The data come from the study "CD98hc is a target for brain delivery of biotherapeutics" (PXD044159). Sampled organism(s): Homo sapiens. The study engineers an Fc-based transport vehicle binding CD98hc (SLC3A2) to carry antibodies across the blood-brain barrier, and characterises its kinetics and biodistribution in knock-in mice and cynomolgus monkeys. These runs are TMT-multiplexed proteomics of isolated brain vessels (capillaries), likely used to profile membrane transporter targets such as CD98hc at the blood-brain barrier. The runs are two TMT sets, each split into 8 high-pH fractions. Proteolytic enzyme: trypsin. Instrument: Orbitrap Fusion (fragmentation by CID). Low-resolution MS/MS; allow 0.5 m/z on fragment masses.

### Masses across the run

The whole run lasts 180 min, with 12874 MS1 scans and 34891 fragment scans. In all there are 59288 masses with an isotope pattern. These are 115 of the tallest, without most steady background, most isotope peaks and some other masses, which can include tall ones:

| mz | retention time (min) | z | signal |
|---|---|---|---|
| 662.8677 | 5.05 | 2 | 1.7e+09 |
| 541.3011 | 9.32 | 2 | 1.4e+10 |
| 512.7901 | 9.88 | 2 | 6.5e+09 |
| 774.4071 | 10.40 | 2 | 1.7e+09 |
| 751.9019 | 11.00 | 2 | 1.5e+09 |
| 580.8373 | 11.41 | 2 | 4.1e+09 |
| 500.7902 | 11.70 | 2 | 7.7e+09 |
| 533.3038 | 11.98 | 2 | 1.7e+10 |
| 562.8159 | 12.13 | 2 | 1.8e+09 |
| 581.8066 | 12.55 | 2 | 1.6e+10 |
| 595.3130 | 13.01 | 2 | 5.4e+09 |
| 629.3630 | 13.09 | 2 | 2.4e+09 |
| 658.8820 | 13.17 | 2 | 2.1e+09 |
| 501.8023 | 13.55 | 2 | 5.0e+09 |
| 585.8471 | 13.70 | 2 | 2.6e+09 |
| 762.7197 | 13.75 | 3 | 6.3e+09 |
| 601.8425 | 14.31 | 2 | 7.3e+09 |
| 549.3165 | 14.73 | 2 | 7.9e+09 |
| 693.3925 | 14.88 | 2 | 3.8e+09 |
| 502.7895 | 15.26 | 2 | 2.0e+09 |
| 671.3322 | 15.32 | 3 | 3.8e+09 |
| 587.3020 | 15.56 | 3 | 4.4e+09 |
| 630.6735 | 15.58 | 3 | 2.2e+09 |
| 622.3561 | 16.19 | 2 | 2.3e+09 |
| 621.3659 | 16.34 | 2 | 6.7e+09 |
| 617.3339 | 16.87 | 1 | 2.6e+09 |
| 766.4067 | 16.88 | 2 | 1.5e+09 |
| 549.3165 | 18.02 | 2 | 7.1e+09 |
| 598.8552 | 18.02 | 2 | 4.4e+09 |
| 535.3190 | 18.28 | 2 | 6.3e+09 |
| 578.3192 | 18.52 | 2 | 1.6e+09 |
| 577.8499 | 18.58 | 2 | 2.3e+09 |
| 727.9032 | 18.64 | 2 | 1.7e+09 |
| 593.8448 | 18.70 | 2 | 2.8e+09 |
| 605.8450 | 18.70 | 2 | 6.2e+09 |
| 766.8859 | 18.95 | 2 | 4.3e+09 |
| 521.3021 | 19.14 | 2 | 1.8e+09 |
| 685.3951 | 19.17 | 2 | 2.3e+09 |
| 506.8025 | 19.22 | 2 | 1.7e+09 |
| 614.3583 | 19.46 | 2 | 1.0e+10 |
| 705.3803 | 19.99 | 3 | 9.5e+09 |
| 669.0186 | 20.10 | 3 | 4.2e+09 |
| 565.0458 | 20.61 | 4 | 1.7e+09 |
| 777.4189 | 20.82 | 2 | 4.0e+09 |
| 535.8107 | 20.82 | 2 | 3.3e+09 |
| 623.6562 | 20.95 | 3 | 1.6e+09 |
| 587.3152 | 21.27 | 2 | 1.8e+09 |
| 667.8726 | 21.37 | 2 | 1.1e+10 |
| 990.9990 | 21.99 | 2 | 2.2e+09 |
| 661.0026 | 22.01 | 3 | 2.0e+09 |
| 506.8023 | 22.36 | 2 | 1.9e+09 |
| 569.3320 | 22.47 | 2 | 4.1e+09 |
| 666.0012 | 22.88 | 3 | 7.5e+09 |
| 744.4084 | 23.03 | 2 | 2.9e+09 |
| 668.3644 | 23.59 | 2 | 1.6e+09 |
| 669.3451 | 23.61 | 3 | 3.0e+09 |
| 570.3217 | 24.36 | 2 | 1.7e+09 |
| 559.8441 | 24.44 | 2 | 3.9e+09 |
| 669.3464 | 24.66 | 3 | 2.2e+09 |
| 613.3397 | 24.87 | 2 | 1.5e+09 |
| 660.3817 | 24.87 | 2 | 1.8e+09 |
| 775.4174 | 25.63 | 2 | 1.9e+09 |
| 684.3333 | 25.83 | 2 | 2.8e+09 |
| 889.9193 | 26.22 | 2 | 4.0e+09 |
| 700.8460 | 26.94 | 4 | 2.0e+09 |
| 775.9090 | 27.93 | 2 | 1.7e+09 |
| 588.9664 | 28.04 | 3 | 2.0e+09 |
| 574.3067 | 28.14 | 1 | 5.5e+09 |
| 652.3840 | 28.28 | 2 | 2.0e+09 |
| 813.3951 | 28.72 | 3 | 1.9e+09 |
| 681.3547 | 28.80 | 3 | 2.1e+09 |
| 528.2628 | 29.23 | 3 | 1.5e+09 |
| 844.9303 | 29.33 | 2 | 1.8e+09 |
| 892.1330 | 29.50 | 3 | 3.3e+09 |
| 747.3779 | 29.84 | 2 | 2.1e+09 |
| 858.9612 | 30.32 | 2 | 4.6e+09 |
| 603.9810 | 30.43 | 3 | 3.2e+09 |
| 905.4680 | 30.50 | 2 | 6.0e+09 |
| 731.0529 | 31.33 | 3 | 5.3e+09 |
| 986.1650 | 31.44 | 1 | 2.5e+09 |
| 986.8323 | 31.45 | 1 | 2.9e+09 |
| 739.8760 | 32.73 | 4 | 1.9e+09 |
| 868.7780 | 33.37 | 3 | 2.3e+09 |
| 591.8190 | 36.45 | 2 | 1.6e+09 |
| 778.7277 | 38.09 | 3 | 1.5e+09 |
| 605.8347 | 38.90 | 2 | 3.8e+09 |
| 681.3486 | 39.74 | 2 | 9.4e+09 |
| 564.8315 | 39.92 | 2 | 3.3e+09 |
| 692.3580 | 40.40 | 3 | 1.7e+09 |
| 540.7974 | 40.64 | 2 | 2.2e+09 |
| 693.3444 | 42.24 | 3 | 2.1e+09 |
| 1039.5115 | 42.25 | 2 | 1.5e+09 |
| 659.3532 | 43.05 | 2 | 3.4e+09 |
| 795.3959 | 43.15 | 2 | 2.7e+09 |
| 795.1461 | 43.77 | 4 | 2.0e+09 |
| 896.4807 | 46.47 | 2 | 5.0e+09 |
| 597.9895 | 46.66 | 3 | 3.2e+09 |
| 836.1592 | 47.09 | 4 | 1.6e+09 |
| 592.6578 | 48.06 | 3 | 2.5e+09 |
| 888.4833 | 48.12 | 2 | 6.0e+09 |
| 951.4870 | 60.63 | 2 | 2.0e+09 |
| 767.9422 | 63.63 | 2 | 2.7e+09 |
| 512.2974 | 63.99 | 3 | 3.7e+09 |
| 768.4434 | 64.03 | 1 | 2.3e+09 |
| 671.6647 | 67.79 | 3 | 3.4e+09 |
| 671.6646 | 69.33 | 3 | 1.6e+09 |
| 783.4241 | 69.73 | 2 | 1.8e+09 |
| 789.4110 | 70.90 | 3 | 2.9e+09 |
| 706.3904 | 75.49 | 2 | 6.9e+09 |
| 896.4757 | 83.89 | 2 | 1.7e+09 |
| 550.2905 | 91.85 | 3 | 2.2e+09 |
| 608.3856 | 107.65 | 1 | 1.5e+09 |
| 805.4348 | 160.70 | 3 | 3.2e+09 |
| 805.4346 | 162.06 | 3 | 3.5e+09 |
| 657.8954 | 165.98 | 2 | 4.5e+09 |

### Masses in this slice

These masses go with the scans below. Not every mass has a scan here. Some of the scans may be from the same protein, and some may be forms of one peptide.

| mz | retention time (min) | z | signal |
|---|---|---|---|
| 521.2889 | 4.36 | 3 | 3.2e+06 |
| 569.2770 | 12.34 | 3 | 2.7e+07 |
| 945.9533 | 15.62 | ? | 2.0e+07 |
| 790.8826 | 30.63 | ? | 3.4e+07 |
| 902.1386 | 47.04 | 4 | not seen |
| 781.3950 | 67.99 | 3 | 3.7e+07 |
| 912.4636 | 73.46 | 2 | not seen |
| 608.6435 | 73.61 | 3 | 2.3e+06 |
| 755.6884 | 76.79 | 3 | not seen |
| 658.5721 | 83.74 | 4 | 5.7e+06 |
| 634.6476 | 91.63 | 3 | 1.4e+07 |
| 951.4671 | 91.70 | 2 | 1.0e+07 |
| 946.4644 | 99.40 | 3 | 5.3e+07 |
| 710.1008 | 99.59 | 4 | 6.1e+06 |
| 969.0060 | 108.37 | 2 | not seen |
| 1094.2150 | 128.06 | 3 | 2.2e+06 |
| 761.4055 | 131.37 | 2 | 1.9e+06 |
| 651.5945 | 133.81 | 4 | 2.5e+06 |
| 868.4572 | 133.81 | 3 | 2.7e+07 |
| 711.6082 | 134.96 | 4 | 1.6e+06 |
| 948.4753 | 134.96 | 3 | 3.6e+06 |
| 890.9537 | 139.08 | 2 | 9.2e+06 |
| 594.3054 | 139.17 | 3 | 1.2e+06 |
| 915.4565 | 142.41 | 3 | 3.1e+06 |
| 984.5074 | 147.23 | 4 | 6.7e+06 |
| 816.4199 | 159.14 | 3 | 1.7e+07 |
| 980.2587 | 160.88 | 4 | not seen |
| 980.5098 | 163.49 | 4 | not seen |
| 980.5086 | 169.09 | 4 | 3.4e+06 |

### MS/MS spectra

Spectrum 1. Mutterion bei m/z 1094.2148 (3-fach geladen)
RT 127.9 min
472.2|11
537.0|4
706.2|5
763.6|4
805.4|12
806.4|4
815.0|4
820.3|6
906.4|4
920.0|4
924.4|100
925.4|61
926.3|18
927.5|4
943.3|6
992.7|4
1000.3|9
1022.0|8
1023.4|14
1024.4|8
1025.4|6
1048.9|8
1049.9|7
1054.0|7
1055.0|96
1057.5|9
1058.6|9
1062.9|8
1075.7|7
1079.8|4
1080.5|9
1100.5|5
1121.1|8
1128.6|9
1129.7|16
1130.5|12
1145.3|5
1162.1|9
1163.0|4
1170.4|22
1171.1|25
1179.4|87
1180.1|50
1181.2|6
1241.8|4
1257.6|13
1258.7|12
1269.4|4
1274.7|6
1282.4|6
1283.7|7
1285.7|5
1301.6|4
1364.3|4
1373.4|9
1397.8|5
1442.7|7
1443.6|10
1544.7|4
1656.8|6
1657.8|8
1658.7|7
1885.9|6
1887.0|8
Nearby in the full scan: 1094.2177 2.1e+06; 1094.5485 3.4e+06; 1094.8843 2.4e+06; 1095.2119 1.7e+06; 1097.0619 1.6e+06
Annotation: y9 at 924.4; y10 +V at 1023.4; y12 +C[+57.0215]V at 1282.4; y17^2 at 920.0; y22^2 at 1162.1; y24^2 +SQ at 1269.4; b2 +[+229.1629]-IE at 472.2; b8 at 1057.5; b9 +A at 1128.6; b10 +E at 1257.6; b12 +GQ at 1442.7; b14 +TL at 1656.8; b17^2 +DLN at 1000.3; b18^2 +C[+57.0215] at 1080.5; b19^2 +V at 1129.7; b20^2 +V at 1179.4; y9-18 at 906.4; y9 M+1 at 925.4; y10 M+1 at 1024.4; b10 M+1 at 1258.7
First choice: [+229.1629]-IEPSSSQVAEGQTLDLNC[+57.0215]VVPGQSHAQVT
Probability correct: 90%

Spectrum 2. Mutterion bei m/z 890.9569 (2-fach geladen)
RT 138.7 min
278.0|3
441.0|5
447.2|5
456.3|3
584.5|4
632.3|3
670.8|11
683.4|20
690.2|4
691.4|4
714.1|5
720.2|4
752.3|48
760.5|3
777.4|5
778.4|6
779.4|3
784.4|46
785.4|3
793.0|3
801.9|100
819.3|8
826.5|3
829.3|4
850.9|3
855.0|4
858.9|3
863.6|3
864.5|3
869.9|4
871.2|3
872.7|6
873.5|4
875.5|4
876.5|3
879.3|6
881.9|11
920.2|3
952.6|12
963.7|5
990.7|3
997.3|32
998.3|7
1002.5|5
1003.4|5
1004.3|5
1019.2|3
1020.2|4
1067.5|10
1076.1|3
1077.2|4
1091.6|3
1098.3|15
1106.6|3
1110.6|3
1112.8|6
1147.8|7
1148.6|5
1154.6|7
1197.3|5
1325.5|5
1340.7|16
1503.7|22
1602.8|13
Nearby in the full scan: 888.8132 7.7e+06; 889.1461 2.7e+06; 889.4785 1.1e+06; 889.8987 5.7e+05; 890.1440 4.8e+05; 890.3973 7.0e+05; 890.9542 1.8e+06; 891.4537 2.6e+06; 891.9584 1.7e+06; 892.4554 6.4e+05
Annotation: y2 +VC[+57.0215] at 278.0; y3 +Y at 441.0; y6 +SGE at 714.1; y7 +D at 829.3; y9 +PA at 997.3; y10 +T at 1098.3; y11 +V at 1197.3; y12 +Q at 1325.5; b2 +[+229.1629]-LL at 456.3; b3 +Q at 584.5; b4 +V at 683.4; b5 +T at 784.4; b7 +PA at 952.6; b8 +D at 1067.5; b9 +S at 1154.6; b11 +GE at 1340.7; b12 +Y at 1503.7; b13 +V at 1602.8; b6-18 at 863.6; b6-17 at 864.5; parent-18^2 at 881.9; b5 M+1 at 785.4; y9 M+1 at 998.3
First choice: [+229.1629]-LLQVTPADSGEYVC[+57.0215]
Probability correct: 99%

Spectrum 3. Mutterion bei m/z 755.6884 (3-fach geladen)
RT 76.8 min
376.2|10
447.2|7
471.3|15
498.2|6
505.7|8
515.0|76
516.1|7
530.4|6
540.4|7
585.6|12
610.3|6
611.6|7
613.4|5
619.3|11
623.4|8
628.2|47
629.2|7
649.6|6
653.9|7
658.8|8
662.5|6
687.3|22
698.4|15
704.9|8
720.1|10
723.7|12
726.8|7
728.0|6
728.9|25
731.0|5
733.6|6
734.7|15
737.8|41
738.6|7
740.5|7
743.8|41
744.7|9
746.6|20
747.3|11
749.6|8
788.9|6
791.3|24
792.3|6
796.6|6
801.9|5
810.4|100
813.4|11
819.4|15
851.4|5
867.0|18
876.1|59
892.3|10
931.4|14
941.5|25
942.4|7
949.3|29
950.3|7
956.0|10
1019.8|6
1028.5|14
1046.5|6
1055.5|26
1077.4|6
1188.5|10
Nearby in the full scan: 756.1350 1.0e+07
Annotation: y4 at 515.0; y5 +I at 628.2; y6 +Y at 791.3; y7 +T at 892.3; y8 +G at 949.3; y9 +Q at 1077.4; y10^2 +C[+57.0215] at 619.3; y12^2 +QS at 726.8; b2 +[+229.1629]-IQ at 471.3; b4 +NL at 698.4; b5 +D at 813.4; b6 +Q at 941.5; b7 +S at 1028.5; b8 +C[+57.0215] at 1188.5; b9^2 +Q at 658.8; b10^2 +G at 687.3; b11^2 +T at 737.8; b12^2 +Y at 819.4; b13^2 +I at 876.1; b14^2 +C[+57.0215] at 956.0; b16^2 +QA at 1055.5; y4-17 at 498.2; y8-18 at 931.4; b11-18^2 at 728.9; b12-18^2 at 810.4; b13-18^2 at 867.0; b16-18^2 at 1046.5; y4 M+1 at 516.1; y5 M+1 at 629.2; y6 M+1 at 792.3; b6 M+1 at 942.4; y8 M+1 at 950.3
First choice: [+229.1629]-IQNLDQSC[+57.0215]QGTYIC[+57.0215]QAH
Probability correct: 99%

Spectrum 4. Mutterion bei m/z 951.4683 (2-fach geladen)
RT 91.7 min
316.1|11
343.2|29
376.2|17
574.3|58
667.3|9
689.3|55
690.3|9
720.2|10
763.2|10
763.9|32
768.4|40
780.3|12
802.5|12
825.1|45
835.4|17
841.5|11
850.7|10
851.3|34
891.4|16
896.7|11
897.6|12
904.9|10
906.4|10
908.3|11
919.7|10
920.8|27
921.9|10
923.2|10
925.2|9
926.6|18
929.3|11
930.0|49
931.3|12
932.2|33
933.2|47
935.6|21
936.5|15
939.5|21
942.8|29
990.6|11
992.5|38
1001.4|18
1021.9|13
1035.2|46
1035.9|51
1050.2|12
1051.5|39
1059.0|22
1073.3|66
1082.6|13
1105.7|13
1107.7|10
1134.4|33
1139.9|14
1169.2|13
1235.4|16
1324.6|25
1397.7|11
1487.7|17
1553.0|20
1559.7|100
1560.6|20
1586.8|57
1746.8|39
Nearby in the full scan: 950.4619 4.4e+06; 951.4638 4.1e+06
Annotation: y2 +C[+57.0215]H at 316.1; y7 at 851.3; y10 +PAD at 1134.4; y11 +T at 1235.4; y14 +PQV at 1559.7; y14^2 at 780.3; b1 +[+229.1629]-I at 343.2; b4 +PQV at 667.3; b5 +T at 768.4; b8 +PAD at 1051.5; b11 +SGE at 1324.6; b12 +Y at 1487.7; b13 +V at 1586.8; b14 +C[+57.0215] at 1746.8; y14 M+1 at 1560.6
First choice: [+229.1629]-IPQVTPADSGEYVC[+57.0215]H
Probability correct: 99%

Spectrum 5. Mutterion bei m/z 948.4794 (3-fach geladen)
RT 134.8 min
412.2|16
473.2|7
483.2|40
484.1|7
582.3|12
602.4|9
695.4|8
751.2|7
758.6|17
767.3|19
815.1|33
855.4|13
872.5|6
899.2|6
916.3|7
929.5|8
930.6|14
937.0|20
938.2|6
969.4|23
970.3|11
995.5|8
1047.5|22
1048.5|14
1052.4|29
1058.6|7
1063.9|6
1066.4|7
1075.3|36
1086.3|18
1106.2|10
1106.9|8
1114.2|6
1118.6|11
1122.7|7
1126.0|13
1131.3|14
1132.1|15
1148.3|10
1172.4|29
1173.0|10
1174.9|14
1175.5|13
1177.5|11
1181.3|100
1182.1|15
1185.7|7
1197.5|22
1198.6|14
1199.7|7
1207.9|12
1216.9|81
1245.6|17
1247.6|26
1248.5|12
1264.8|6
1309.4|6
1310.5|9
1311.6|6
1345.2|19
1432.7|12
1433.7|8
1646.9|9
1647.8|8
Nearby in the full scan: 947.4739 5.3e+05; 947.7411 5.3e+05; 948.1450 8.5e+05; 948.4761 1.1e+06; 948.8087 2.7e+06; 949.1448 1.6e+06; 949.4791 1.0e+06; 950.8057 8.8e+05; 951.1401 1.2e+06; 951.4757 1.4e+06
Annotation: y4 at 412.2; y5 +A at 483.2; y6 +V at 582.3; y7 +L at 695.4; y8 +C[+57.0215] at 855.4; y9 +N at 969.4; y11 +DL at 1197.5; y17^2 at 899.2; b8 at 1047.5; b9 +A at 1118.6; b10 +E at 1247.6; b12 +GQ at 1432.7; b13^2 +T at 767.3; b14 +L at 1646.9; b16^2 +DL at 938.2; b17^2 +N at 995.5; b18^2 +C[+57.0215] at 1075.3; b20^2 +LV at 1181.3; b21^2 +A at 1216.9; b22^2 +G at 1245.6; b23^2 +Q at 1309.4; y23-18^2 at 1177.5; b13-18^2 at 758.6; b14-18^2 at 815.1; b15-18^2 at 872.5; b19-18^2 at 1122.7; y5 M+1 at 484.1; y9 M+1 at 970.3; b8 M+1 at 1048.5; y11 M+1 at 1198.6; b10 M+1 at 1248.5; b12 M+1 at 1433.7; b14 M+1 at 1647.8
First choice: [+229.1629]-IESSSSQVAEGQTLDLNC[+57.0215]LVAGQAH
Probability correct: 90%

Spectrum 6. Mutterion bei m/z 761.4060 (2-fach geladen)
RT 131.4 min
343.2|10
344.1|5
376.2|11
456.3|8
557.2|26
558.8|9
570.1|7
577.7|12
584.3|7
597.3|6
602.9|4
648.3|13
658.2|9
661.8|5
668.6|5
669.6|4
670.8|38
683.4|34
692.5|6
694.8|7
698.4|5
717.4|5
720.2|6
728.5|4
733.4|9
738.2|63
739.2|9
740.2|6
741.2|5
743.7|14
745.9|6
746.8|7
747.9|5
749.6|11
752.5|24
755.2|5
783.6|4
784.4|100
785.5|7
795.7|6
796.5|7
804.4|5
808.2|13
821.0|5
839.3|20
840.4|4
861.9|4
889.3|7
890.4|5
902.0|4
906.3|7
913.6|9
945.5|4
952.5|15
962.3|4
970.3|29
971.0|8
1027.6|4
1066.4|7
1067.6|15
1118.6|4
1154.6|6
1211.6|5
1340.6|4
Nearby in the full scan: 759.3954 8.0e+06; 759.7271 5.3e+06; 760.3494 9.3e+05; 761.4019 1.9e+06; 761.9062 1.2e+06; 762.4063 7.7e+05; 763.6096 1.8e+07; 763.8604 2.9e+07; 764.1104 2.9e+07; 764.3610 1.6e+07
Against scan 2, the neutral mass is about 259.10 Da lighter. The peaks in common include that scan's b2, b3, b4, b5, b7, b8, b9 and b11. Moved by the same mass: that scan's y7 to 570.1 (y5 here), y9 to 738.2 (y7 here), y10 to 839.3 (y8 here), y12 to 1066.4 (y10 here).
Annotation: y5 at 570.1; y7 +PA at 738.2; y8 +T at 839.3; y10 +QV at 1066.4; b1 +[+229.1629]-L at 343.2; b2 +L at 456.3; b3 +Q at 584.3; b4 +V at 683.4; b5 +T at 784.4; b7 +PA at 952.5; b8 +D at 1067.6; b9 +S at 1154.6; b10 +G at 1211.6; b11 +E at 1340.6; y7-18 at 720.2; parent-18^2 at 752.5; y7 M+1 at 739.2; b5 M+1 at 785.5; y8 M+1 at 840.4
First choice: [+229.1629]-LLQVTPADSGEY
Probability correct: 99%

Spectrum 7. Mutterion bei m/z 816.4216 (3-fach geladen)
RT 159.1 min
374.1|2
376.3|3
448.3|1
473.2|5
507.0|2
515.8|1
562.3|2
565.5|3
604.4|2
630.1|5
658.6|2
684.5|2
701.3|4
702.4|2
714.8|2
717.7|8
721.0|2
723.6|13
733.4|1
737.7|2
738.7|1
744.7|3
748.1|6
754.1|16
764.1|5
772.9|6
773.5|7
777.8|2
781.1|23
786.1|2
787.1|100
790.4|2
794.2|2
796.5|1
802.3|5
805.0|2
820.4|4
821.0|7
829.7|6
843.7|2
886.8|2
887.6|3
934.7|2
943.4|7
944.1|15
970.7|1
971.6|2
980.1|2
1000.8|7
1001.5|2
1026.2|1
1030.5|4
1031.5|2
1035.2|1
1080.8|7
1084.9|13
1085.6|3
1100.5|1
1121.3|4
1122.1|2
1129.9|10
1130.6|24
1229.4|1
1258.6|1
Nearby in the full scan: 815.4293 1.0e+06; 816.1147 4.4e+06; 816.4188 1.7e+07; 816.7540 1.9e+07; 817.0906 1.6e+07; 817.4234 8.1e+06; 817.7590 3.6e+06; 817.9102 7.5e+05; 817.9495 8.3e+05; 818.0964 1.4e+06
Annotation: y7 at 790.4; b8 at 1030.5; b10^2 +VE at 630.1; b13^2 +GQT at 772.9; b14^2 +L at 829.7; b17^2 +DLN at 1000.8; b18^2 +C[+57.0215] at 1080.8; b20^3 +VV at 787.1; b19^2 or b9 at 1129.9; b8 M+1 at 1031.5
First choice: [+229.1629]-IESSSPTVVEGQTLDLNC[+57.0215]VVA
Probability correct: 90%

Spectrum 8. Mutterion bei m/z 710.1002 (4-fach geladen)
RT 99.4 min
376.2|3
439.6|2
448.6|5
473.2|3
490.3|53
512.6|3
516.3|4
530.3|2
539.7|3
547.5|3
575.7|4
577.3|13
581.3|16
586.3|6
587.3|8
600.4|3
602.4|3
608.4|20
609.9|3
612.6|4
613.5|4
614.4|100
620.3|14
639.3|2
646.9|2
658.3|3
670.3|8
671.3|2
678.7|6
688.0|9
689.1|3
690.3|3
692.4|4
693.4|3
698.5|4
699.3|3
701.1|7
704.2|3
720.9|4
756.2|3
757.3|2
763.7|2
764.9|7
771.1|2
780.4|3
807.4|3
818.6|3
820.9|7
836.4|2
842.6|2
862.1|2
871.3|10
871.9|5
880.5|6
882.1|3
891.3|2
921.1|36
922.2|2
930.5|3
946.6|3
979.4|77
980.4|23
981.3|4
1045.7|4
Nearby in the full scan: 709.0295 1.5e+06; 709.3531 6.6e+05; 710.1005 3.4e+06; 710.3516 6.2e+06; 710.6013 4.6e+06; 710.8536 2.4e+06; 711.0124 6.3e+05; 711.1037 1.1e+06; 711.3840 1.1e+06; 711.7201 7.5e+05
Annotation: y9 at 979.4; y9^2 at 490.3; b4 at 516.3; b6 +PG at 670.3; b10^2 at 577.3; b16-18^2 at 871.3; b17-18^2 at 921.1; b6 M+1 at 671.3; y9 M+1 at 980.4
First choice: [+229.1629]-AASGPGPEQEASFTVTVPPSEGSSYR
Probability correct: 90%

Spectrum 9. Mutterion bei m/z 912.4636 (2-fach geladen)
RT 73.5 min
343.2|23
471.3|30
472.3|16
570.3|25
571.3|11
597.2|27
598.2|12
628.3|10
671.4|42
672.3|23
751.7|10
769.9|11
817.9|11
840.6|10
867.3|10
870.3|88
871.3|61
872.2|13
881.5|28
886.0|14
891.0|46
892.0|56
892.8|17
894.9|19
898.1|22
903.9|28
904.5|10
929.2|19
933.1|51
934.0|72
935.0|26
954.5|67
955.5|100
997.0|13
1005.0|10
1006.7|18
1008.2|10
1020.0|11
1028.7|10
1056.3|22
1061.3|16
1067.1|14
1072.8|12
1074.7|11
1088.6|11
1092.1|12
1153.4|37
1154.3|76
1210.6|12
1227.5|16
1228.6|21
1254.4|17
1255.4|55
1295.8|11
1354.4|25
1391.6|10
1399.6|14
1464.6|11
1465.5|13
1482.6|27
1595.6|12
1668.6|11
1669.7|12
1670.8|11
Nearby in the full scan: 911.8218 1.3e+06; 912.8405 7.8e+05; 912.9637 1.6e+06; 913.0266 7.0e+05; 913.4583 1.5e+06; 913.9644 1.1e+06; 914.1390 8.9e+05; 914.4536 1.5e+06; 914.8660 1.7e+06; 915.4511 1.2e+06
Annotation: y4 at 597.2; y7 +SGE at 870.3; y9 +AD at 1056.3; y10 +P at 1153.4; y11 +T at 1254.4; b1 +[+229.1629]-L at 343.2; b2 +Q at 471.3; b3 +V at 570.3; b4 +T at 671.4; b7 +PAD at 954.5; b10 +SGE at 1227.5; y13-17 at 1464.6; b10-17 at 1210.6; b3 M+1 at 571.3; y4 M+1 at 598.2; b4 M+1 at 672.3; y7 M+1 at 871.3
First choice: [+229.1629]-LQVTPADSGEYVC[+57.0215]R
Probability correct: 99%

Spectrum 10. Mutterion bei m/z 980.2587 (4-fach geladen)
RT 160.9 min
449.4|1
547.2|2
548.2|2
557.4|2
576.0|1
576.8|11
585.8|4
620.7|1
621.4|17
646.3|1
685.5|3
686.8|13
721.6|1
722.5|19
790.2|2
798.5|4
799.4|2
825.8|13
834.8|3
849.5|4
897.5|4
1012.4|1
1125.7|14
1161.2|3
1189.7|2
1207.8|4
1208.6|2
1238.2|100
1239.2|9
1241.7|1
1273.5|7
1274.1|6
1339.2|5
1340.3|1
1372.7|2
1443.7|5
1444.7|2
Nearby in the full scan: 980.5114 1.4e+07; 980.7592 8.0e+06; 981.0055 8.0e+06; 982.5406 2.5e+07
Annotation: y21^2 at 1125.7; y24^2 +PGA at 1238.2; y24^3 at 825.8; y25^2 +A at 1273.5; y25^3 at 849.5; y26^2 +M at 1339.2; b4 at 685.5; b5 +I at 798.5; b6 +V at 897.5; b9^2 +DTG at 585.8; b10^2 +A at 621.4; b11 +M at 1372.7; b11^2 at 686.8; b12 +A at 1443.7; b12^2 at 722.5; b15^2 +PGA at 834.8; b5 M+1 at 799.4; b12 M+1 at 1444.7
First choice: [+229.1629]-QVEVIVDTGAMAPGAPQVQAEEAELTVEAGHTATLR
Probability correct: 90%

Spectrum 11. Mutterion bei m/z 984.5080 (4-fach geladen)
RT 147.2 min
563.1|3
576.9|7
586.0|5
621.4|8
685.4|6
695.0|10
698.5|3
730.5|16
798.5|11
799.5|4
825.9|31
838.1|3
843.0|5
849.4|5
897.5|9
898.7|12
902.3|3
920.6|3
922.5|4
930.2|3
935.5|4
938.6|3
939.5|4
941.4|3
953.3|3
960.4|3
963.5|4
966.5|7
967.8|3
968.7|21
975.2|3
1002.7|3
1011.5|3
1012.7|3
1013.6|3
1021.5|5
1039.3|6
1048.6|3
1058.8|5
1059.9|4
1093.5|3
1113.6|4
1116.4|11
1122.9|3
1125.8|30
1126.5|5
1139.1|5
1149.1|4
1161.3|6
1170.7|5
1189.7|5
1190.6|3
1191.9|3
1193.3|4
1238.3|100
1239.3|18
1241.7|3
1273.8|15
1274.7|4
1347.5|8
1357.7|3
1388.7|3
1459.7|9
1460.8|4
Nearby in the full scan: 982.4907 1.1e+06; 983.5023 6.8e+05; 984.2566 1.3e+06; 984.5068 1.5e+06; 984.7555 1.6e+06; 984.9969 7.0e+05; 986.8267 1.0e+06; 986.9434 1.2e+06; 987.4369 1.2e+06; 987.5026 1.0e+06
Annotation: y6 at 698.5; y18^2 at 963.5; y21^2 +PQV at 1125.8; y23^2 +GA at 1189.7; y24^2 +P at 1238.3; y24^3 at 825.9; y25^2 +A at 1273.8; y26^3 +M[+15.9949] at 898.7; b4 at 685.4; b5 +I at 798.5; b6 +V at 897.5; b7 +D at 1012.7; b8 +T at 1113.6; b9 +G at 1170.7; b10 +A at 1241.7; b11 +M[+15.9949] at 1388.7; b11^2 at 695.0; b12 +A at 1459.7; b12^2 at 730.5; b12 M+1 at 1460.8
First choice: [+229.1629]-QVEVIVDTGAM[+15.9949]APGAPQVQAEEAELTVEAGHTATLR picked at isotope +1
Probability correct: 90%

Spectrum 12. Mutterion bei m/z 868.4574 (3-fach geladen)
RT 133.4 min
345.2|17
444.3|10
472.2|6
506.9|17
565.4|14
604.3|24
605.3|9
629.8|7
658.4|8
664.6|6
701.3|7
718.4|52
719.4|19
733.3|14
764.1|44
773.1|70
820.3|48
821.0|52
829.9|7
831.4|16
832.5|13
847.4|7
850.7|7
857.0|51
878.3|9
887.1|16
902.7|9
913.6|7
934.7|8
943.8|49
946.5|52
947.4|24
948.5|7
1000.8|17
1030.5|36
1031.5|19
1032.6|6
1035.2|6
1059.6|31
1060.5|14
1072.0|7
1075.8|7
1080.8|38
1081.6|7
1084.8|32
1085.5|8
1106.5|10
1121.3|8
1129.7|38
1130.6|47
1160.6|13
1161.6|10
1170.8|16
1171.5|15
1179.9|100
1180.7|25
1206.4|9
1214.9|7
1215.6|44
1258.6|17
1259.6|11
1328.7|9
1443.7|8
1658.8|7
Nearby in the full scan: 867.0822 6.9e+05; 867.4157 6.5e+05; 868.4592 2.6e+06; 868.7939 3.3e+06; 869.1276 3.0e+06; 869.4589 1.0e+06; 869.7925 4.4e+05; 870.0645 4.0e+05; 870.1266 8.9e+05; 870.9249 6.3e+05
Compared with scan 7, the neutral mass is about 156.11 Da heavier. Shared peaks include that scan's b8, b10^2, b13^2, b14^2, b17^2 and b18^2. Moved by the same mass: scan 7's y7 to 946.5 (y8 here).
Annotation: y3 +VAR at 345.2; y4 +V at 444.3; y5 +C[+57.0215] at 604.3; y6 +N at 718.4; y7 +L at 831.4; y8 +D at 946.5; y9 +L at 1059.6; y10 +T at 1160.6; b2 +[+229.1629]-IE at 472.2; b5 +SSS at 733.3; b8 +PTV at 1030.5; b9 +V at 1129.7; b9^2 at 565.4; b10 +E at 1258.6; b10^2 at 629.8; b11^2 +G at 658.4; b12 +Q at 1443.7; b13^2 +T at 773.1; b14^2 +L at 829.9; b15^2 +D at 887.1; b16^2 +L at 943.8; b17^2 +N at 1000.8; b18^2 +C[+57.0215] at 1080.8; b20^2 +VV at 1179.9; y6-17 at 701.3; y12-17 at 1328.7; y12-18^2 at 664.6; b7-18 at 913.6; b13-18^2 at 764.1; b16-18^2 at 934.7; b19-18^2 at 1121.3; b20-18^2 at 1170.8; b21-18^2 at 1206.4; y5 M+1 at 605.3; y6 M+1 at 719.4; y8 M+1 at 947.4; b8 M+1 at 1031.5; y9 M+1 at 1060.5; y10 M+1 at 1161.6; b10 M+1 at 1259.6
First choice: [+229.1629]-IESSSPTVVEGQTLDLNC[+57.0215]VVAR
Probability correct: 99%

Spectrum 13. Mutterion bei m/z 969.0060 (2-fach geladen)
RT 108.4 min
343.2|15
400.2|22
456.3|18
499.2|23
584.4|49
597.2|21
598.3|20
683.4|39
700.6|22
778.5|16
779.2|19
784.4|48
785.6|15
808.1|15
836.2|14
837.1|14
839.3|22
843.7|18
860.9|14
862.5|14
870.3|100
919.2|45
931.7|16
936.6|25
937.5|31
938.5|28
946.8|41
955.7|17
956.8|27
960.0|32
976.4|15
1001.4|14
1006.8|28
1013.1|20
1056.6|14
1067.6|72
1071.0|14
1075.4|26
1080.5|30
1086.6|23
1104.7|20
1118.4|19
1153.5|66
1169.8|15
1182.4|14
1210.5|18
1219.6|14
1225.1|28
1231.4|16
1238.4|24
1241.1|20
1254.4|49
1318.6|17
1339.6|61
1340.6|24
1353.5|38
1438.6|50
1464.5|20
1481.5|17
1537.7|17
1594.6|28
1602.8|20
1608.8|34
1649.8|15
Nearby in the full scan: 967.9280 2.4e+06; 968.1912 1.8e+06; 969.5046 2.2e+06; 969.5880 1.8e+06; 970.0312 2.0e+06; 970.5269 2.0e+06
Compared with scan 9, this peptide measures about 113.08 Da heavier. Recurring here: that scan's b1, y4, y7, y10 and y11. Moved by the same mass: scan 9's b2 to 584.4 (b3 here), b3 to 683.4 (b4 here), b4 to 784.4 (b5 here), b7 to 1067.6 (b8 here).
Annotation: y4 at 597.2; y7 +SGE at 870.3; y10 +PAD at 1153.5; y11 +T at 1254.4; y12 +V at 1353.5; y13 +Q at 1481.5; y14 +L at 1594.6; b1 +[+229.1629]-L at 343.2; b2 +L at 456.3; b3 +Q at 584.4; b4 +V at 683.4; b5 +T at 784.4; b8 +PAD at 1067.6; b13 at 1602.8; y13-17 at 1464.5; parent-18^2 at 960.0; b5 M+1 at 785.6
First choice: [+229.1629]-LLQVTPADSGEYVC[+57.0215]R
Probability correct: 99%

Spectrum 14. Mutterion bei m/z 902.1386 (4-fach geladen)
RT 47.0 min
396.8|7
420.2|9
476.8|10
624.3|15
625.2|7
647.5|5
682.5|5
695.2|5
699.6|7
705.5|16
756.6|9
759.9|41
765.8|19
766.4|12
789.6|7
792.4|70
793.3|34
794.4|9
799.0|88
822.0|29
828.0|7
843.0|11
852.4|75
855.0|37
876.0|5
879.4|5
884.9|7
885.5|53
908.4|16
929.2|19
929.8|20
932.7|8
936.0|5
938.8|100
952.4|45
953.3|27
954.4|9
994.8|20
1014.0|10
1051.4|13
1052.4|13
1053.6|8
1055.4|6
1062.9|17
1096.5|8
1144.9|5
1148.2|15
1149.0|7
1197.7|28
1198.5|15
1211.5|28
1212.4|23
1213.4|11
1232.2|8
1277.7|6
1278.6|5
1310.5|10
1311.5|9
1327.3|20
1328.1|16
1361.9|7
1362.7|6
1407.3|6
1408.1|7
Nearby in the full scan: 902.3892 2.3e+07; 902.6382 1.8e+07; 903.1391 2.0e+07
Annotation: y4 at 420.2; y6 +GF at 624.3; y7 +A at 695.2; y8 +P at 792.4; y8^2 at 396.8; y9 +C[+57.0215] at 952.4; y9^2 at 476.8; y10 +V at 1051.4; y11 +C[+57.0215] at 1211.5; y12 +V at 1310.5; b12^2 at 828.0; b14^2 +SE at 936.0; b18^2 at 1148.2; b18^3 at 765.8; b19^2 +V at 1197.7; b19^3 at 799.0; b20^2 +C[+57.0215] at 1277.7; b20^3 at 852.4; b21^2 +V at 1327.3; b22^2 +C[+57.0215] at 1407.3; b22^3 at 938.8; b8-18 at 1096.5; y6 M+1 at 625.2; y8 M+1 at 793.3; y9 M+1 at 953.3; y11 M+1 at 1212.4; y12 M+1 at 1311.5
First choice: [+229.1629]-DRPC[+57.0215]QNGGQC[+57.0215]HDSESSSYVC[+57.0215]VC[+57.0215]PAGFTGSR picked at isotope +1
Probability correct: 85%

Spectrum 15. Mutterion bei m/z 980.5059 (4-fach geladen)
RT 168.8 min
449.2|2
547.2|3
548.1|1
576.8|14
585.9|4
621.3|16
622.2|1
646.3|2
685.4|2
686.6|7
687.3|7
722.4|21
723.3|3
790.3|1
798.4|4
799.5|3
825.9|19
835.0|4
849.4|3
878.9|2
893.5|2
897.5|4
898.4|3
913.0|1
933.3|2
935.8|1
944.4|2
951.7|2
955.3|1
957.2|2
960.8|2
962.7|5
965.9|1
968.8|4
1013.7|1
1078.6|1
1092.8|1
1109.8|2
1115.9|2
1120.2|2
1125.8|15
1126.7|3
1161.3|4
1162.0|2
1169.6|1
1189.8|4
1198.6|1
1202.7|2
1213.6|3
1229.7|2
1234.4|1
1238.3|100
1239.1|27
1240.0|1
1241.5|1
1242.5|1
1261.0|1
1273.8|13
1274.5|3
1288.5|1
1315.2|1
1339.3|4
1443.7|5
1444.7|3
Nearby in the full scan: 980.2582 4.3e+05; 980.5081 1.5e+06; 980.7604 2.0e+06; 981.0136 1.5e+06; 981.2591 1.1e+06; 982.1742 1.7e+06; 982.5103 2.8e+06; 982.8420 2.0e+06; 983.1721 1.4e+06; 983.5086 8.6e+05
Annotation: y21^2 at 1125.8; y23^2 +GA at 1189.8; y24^2 +P at 1238.3; y24^3 at 825.9; y25^2 +A at 1273.8; y26^2 +M at 1339.3; b4 at 685.4; b5 +I at 798.4; b6 +V at 897.5; b10^2 at 621.3; b12 +MA at 1443.7; b12^2 at 722.4; a10 at 1213.6; b6 M+1 at 898.4; b12 M+1 at 1444.7
First choice: [+229.1629]-QVEVIVDTGAMAPGAPQVQAEEAELTVEAGHTATLR picked at isotope +1
Probability correct: 80%
Other possibilities: [+229.1629]-QVEVIVDTGAMAPGAPQVQ[+0.9840]AEEAELTVEAGHTATLR [5%]

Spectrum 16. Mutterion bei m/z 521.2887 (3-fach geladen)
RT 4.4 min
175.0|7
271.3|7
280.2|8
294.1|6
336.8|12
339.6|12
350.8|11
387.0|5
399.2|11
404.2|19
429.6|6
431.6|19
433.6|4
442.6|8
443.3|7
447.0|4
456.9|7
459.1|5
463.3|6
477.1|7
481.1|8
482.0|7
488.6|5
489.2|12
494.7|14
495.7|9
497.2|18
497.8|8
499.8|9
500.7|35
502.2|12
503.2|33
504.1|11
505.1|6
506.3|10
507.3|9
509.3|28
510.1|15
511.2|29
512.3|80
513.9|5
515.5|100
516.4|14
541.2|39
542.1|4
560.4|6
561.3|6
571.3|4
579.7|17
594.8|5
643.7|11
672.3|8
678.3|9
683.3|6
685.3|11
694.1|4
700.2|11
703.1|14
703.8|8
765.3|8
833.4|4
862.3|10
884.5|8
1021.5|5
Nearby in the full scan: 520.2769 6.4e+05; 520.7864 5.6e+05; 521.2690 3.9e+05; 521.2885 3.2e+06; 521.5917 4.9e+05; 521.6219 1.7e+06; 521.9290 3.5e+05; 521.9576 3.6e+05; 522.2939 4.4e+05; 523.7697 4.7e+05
Annotation: y1 +R at 175.0; y3 +QT at 404.2; y4 +H at 541.2; y4^2 at 271.3; y5 +H at 678.3; y5^2 at 339.6; y6 +S at 765.3; y7 +P at 862.3; y7^2 at 431.6; y10^2 +GSL at 560.4; b2 +[+229.1629]-RG at 443.3; b4^2 +GS at 294.1; b5 +L at 700.2; b5^2 at 350.8; b6^2 +P at 399.2; b7 +S at 884.5; b8 +H at 1021.5; b8^2 at 511.2; b10^2 +HQ at 643.7; b5-17 at 683.3; b8-18^2 at 502.2; b11-18^2 at 685.3; b9^2 or y11-18^2 at 579.7; parent-18^3 at 515.5; y4 M+1 at 542.1
First choice: [+229.1629]-RGGSLPSHHQTR
Probability correct: 99%

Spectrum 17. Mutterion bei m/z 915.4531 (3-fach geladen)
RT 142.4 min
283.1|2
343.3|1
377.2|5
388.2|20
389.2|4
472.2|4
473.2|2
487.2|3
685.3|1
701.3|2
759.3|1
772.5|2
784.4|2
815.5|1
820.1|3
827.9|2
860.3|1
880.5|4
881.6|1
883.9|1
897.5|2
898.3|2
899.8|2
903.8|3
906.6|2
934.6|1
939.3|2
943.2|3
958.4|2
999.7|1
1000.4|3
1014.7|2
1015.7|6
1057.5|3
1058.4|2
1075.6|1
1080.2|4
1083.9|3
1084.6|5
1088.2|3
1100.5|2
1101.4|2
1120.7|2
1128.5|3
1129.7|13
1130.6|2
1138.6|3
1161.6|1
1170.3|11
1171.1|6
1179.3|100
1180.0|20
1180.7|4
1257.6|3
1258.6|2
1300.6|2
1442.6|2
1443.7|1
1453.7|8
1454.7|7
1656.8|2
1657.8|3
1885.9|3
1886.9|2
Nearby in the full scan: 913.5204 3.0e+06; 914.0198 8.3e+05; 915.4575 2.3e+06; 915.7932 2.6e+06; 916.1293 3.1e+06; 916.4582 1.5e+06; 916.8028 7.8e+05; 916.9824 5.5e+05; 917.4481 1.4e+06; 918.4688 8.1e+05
Against scan 1, the neutral mass is about 536.29 Da lighter. The peaks in common include that scan's b8, b9, b10, b12, b14, b18^2, b19^2 and b20^2. Moved by the same mass: that scan's y9 to 388.2 (y4 here), y10 to 487.2 (y5 here).
Annotation: y4 at 388.2; y5 +V at 487.2; y8 +NC[+57.0215]V at 860.3; b1 +[+229.1629]-I at 343.3; b2 +E at 472.2; b7 at 958.4; b8 +V at 1057.5; b9 +A at 1128.5; b10 +E at 1257.6; b12 +GQ at 1442.6; b14 +TL at 1656.8; b16^2 +DL at 943.2; b18^2 +NC[+57.0215] at 1080.2; b19^2 +V at 1129.7; b20^2 +V at 1179.3; b14-18^2 at 820.1; b19-18^2 at 1120.7; b20-18^2 at 1170.3; y4 M+1 at 389.2; b8 M+1 at 1058.4; b10 M+1 at 1258.6; b12 M+1 at 1443.7
First choice: [+229.1629]-IEPSSSQVAEGQTLDLNC[+57.0215]VVPGQS
Probability correct: 90%

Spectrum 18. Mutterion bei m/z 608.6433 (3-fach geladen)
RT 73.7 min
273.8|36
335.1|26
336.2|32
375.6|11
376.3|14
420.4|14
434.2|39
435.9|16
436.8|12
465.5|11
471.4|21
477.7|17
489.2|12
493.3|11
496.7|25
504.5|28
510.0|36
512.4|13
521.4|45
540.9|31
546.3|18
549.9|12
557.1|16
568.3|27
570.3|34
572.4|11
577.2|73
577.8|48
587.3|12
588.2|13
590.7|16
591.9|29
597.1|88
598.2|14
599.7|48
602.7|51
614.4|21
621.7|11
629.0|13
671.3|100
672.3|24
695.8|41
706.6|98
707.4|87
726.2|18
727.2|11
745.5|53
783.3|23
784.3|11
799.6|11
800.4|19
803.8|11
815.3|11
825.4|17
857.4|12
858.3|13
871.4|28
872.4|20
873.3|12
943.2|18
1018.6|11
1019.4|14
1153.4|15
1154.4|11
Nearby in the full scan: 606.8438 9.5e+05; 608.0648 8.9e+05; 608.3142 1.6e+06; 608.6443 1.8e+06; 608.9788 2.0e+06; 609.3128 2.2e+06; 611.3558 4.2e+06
The same neutral mass as scan 9, at another charge and at about the same time. Recurring here: that scan's b3, b4, y4 and y10.
Annotation: y2 +C[+57.0215]R at 335.1; y3 +V at 434.2; y4 +Y at 597.1; y5 +E at 726.2; y6 +G at 783.3; y7^2 +S at 435.9; y8^2 +D at 493.3; y10 +PA at 1153.4; y10^2 at 577.2; b3 +[+229.1629]-LQV at 570.3; b4 +T at 671.3; b7^2 +PAD at 477.7; b8^2 +S at 521.4; b9^2 +G at 549.9; b10^2 +E at 614.4; b11^2 +Y at 695.8; b12^2 +V at 745.5; b13^2 +C[+57.0215] at 825.4; b8-18^2 at 512.4; b9-18^2 at 540.9; parent-18^3 at 602.7; y4 M+1 at 598.2; b4 M+1 at 672.3; y5 M+1 at 727.2; y6 M+1 at 784.3; y10 M+1 at 1154.4
First choice: [+229.1629]-LQVTPADSGEYVC[+57.0215]R
Probability correct: 99%

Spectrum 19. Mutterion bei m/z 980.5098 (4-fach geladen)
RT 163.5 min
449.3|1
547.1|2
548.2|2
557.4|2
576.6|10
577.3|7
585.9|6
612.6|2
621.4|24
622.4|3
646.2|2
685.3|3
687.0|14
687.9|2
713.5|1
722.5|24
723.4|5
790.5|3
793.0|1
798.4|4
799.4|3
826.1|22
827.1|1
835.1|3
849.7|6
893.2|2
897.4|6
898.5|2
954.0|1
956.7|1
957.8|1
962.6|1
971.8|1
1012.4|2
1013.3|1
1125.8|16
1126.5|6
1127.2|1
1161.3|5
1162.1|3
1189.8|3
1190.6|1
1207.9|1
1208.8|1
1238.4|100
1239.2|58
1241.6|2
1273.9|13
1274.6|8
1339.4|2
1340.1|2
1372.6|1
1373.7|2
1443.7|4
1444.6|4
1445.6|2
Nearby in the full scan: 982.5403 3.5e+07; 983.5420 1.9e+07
Annotation: y21^2 at 1125.8; y23^2 +GA at 1189.8; y24^2 +P at 1238.4; y25^2 +A at 1273.9; b4 at 685.3; b5 +I at 798.4; b6 +V at 897.4; b10 at 1241.6; b10^2 at 621.4; b11^2 +M at 687.0; b12 +A at 1443.7; b12^2 at 722.5; b6 M+1 at 898.5
First choice: [+229.1629]-QVEVIVDTGAMAPGAPQVQAEEAELTVEAGHTATLR picked at isotope +1
Probability correct: 30%

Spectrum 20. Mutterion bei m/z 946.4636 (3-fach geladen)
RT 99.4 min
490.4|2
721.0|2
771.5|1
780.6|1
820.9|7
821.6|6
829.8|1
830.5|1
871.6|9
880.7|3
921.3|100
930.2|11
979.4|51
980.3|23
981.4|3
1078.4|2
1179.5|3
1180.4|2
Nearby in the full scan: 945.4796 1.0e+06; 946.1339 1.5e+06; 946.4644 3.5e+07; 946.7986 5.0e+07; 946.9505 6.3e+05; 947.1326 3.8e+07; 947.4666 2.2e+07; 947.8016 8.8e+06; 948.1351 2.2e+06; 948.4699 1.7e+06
Annotation: y9 at 979.4; y10 +V at 1078.4; y11 +T at 1179.5; b16^2 at 880.7; b17^2 +V at 930.2; b15-18^2 at 820.9; b16-18^2 at 871.6; b17-18^2 at 921.3; y9 M+1 at 980.3; y11 M+1 at 1180.4
First choice: [+229.1629]-AASGPGPEQEASFTVTVPPSEGSSYR
Probability correct: 60%

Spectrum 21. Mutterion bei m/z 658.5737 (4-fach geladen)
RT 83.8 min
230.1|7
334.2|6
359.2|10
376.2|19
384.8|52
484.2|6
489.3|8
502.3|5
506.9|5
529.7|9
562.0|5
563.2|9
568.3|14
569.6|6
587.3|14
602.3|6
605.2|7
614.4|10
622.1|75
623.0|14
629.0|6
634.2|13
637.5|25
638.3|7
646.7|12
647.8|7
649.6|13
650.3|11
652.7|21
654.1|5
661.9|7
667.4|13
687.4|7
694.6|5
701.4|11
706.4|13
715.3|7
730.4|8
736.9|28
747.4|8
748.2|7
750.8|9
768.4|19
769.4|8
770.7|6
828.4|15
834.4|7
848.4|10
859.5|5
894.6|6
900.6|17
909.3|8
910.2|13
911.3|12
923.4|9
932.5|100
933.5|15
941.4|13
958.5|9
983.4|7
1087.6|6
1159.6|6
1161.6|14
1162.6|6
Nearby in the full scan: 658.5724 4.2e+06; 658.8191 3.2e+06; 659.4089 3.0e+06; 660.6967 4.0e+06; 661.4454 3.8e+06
Annotation: y14^2 at 747.4; y18^2 at 932.5; y18^3 at 622.1; b3 +[+229.1629]-IPQ at 568.3; b4 +V at 667.4; b5 +T at 768.4; b5^2 at 384.8; y8-18 at 730.4; y18-18^2 at 923.4; y16^2 or b6-17 at 848.4; b5 M+1 at 769.4
First choice: [+229.1629]-IPQVTPADSGEYVC[+57.0215]HVSN[+0.9840]GAGSR
Probability correct: 75%

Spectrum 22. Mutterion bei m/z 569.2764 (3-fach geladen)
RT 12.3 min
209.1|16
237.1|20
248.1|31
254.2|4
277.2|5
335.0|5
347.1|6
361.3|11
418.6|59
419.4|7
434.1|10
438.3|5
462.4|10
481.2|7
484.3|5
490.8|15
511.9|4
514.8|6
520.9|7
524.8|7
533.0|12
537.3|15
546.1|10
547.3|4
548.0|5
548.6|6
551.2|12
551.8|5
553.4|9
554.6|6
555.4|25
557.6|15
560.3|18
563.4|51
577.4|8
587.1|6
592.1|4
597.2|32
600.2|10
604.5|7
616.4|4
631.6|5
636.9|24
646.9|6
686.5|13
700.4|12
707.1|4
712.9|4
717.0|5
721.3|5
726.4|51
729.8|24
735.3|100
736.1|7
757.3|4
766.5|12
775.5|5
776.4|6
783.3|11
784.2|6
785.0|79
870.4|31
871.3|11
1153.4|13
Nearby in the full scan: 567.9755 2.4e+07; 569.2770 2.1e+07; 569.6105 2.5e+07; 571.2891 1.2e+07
Annotation: y2 +C[+57.0215]R at 335.0; y3 +V at 434.1; y4 +Y at 597.2; y5 +E at 726.4; y6 +G at 783.3; y7 +S at 870.4; y10 +PAD at 1153.4; y10^2 at 577.4; b3 +[+229.1629]-HVS at 553.4; b3^2 at 277.2; b5 +PA at 721.3; b5^2 at 361.3; b6^2 +D at 418.6; b7^2 +S at 462.4; b8^2 +G at 490.8; b9^2 +E at 555.4; b10^2 +Y at 636.9; b11^2 +V at 686.5; b12^2 +C[+57.0215] at 766.5; b12-18^2 at 757.3; a2 at 438.3; parent-18^3 at 563.4; y6 M+1 at 784.2; y7 M+1 at 871.3
First choice: [+229.1629]-HVSPADSGEYVC[+57.0215]R
Probability correct: 99%

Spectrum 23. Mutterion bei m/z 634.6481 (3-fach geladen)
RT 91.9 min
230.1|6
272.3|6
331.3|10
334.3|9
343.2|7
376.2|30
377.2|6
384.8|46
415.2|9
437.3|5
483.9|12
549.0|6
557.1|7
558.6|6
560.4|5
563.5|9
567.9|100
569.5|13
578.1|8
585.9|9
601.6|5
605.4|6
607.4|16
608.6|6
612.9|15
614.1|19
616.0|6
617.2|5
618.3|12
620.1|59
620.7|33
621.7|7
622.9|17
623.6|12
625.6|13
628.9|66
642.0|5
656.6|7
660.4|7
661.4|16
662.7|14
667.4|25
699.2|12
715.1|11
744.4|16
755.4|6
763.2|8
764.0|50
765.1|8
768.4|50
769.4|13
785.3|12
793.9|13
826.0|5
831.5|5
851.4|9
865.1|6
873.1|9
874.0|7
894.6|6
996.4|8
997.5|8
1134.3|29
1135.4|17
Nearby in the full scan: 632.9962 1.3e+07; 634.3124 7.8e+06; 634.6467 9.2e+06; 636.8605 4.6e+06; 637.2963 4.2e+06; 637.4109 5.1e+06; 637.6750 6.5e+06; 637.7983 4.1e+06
Same neutral mass as scan 4, at another charge and at about the same time. The peaks in common include that scan's b1, b4, b5 and y10.
Annotation: y3 +VC[+57.0215]H at 415.2; y4 +Y at 578.1; y6 +GE at 764.0; y8^2 +DS at 483.9; y10 +PA at 1134.3; y10^2 at 567.9; y11^2 +T at 618.3; b1 +[+229.1629]-I at 343.2; b4 +PQV at 667.4; b4^2 at 334.3; b5 +T at 768.4; b5^2 at 384.8; b11^2 at 662.7; b12^2 +Y at 744.4; b13^2 +V at 793.9; parent-18^3 at 628.9; y6 M+1 at 765.1; b5 M+1 at 769.4; y10 M+1 at 1135.4
First choice: [+229.1629]-IPQVTPADSGEYVC[+57.0215]H
Probability correct: 99%

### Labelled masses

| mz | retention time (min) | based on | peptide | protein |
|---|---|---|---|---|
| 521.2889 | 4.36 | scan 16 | [+229.1629]-RGGSLPSHHQTR | HSPG2 |
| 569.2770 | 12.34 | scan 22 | [+229.1629]-HVSPADSGEYVC[+57.0215]R | HSPG2 |
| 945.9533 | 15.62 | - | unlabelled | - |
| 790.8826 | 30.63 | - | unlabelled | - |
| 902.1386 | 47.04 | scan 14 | [+229.1629]-DRPC[+57.0215]QNGGQC[+57.0215]HDSESSSYVC[+57.0215]VC[+57.0215]PAGFTGSR picked at isotope +1 | HSPG2 |
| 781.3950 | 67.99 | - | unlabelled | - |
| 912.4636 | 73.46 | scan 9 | [+229.1629]-LQVTPADSGEYVC[+57.0215]R | HSPG2 |
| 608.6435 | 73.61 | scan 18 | [+229.1629]-LQVTPADSGEYVC[+57.0215]R | HSPG2 |
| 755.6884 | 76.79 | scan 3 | [+229.1629]-IQNLDQSC[+57.0215]QGTYIC[+57.0215]QAH | HSPG2 |
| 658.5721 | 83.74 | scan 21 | [+229.1629]-IPQVTPADSGEYVC[+57.0215]HVSN[+0.9840]GAGSR (uncertain) | HSPG2, if the peptide is right |
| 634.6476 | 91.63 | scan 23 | [+229.1629]-IPQVTPADSGEYVC[+57.0215]H | HSPG2 |
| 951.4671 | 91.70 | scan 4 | [+229.1629]-IPQVTPADSGEYVC[+57.0215]H | HSPG2 |
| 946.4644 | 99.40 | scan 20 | [+229.1629]-AASGPGPEQEASFTVTVPPSEGSSYR (uncertain) | HSPG2, if the peptide is right |
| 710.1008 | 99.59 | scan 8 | [+229.1629]-AASGPGPEQEASFTVTVPPSEGSSYR | HSPG2 |
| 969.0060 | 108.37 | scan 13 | [+229.1629]-LLQVTPADSGEYVC[+57.0215]R | HSPG2 |
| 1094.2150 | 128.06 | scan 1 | [+229.1629]-IEPSSSQVAEGQTLDLNC[+57.0215]VVPGQSHAQVT | HSPG2 |
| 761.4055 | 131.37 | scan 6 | [+229.1629]-LLQVTPADSGEY | HSPG2 |
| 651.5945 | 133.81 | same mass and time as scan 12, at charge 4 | [+229.1629]-IESSSPTVVEGQTLDLNC[+57.0215]VVAR | HSPG2 |
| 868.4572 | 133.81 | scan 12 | [+229.1629]-IESSSPTVVEGQTLDLNC[+57.0215]VVAR | HSPG2 |
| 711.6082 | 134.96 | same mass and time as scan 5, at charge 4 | [+229.1629]-IESSSSQVAEGQTLDLNC[+57.0215]LVAGQAH | HSPG2 |
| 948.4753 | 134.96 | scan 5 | [+229.1629]-IESSSSQVAEGQTLDLNC[+57.0215]LVAGQAH | HSPG2 |
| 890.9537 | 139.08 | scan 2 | [+229.1629]-LLQVTPADSGEYVC[+57.0215] | HSPG2 |
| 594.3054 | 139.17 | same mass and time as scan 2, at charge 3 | [+229.1629]-LLQVTPADSGEYVC[+57.0215] | HSPG2 |
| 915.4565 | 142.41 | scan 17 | [+229.1629]-IEPSSSQVAEGQTLDLNC[+57.0215]VVPGQS | HSPG2 |
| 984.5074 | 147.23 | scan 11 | [+229.1629]-QVEVIVDTGAM[+15.9949]APGAPQVQAEEAELTVEAGHTATLR picked at isotope +1 | HSPG2 |
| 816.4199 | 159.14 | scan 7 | [+229.1629]-IESSSPTVVEGQTLDLNC[+57.0215]VVA | HSPG2 |
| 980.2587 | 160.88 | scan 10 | [+229.1629]-QVEVIVDTGAMAPGAPQVQAEEAELTVEAGHTATLR | HSPG2 |
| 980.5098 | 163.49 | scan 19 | [+229.1629]-QVEVIVDTGAMAPGAPQVQAEEAELTVEAGHTATLR picked at isotope +1 (only a guess) | HSPG2, if the peptide is right |
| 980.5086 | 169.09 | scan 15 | [+229.1629]-QVEVIVDTGAMAPGAPQVQAEEAELTVEAGHTATLR picked at isotope +1 (modification uncertain) | HSPG2 |

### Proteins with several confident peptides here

- Scans 1, 2, 3, 4, 5, 6, 7, 8, 9, 10, 11, 12, 13, 14, 15, 16, 17, 18, 22 and 23: 16 peptides of Basement membrane-specific heparan sulfate proteoglycan core protein (HSPG2, P98160). These scans cover residues 2345-2373, 2441-2465, 2490-2504, 2587-2601, 2634-2655, 2763-2774, 2782-2794, 2993-3018, 3197-3232, 3453-3469 and 3850-3879 of its 4391 residues. Scans 19, 20 and 21 may belong here too.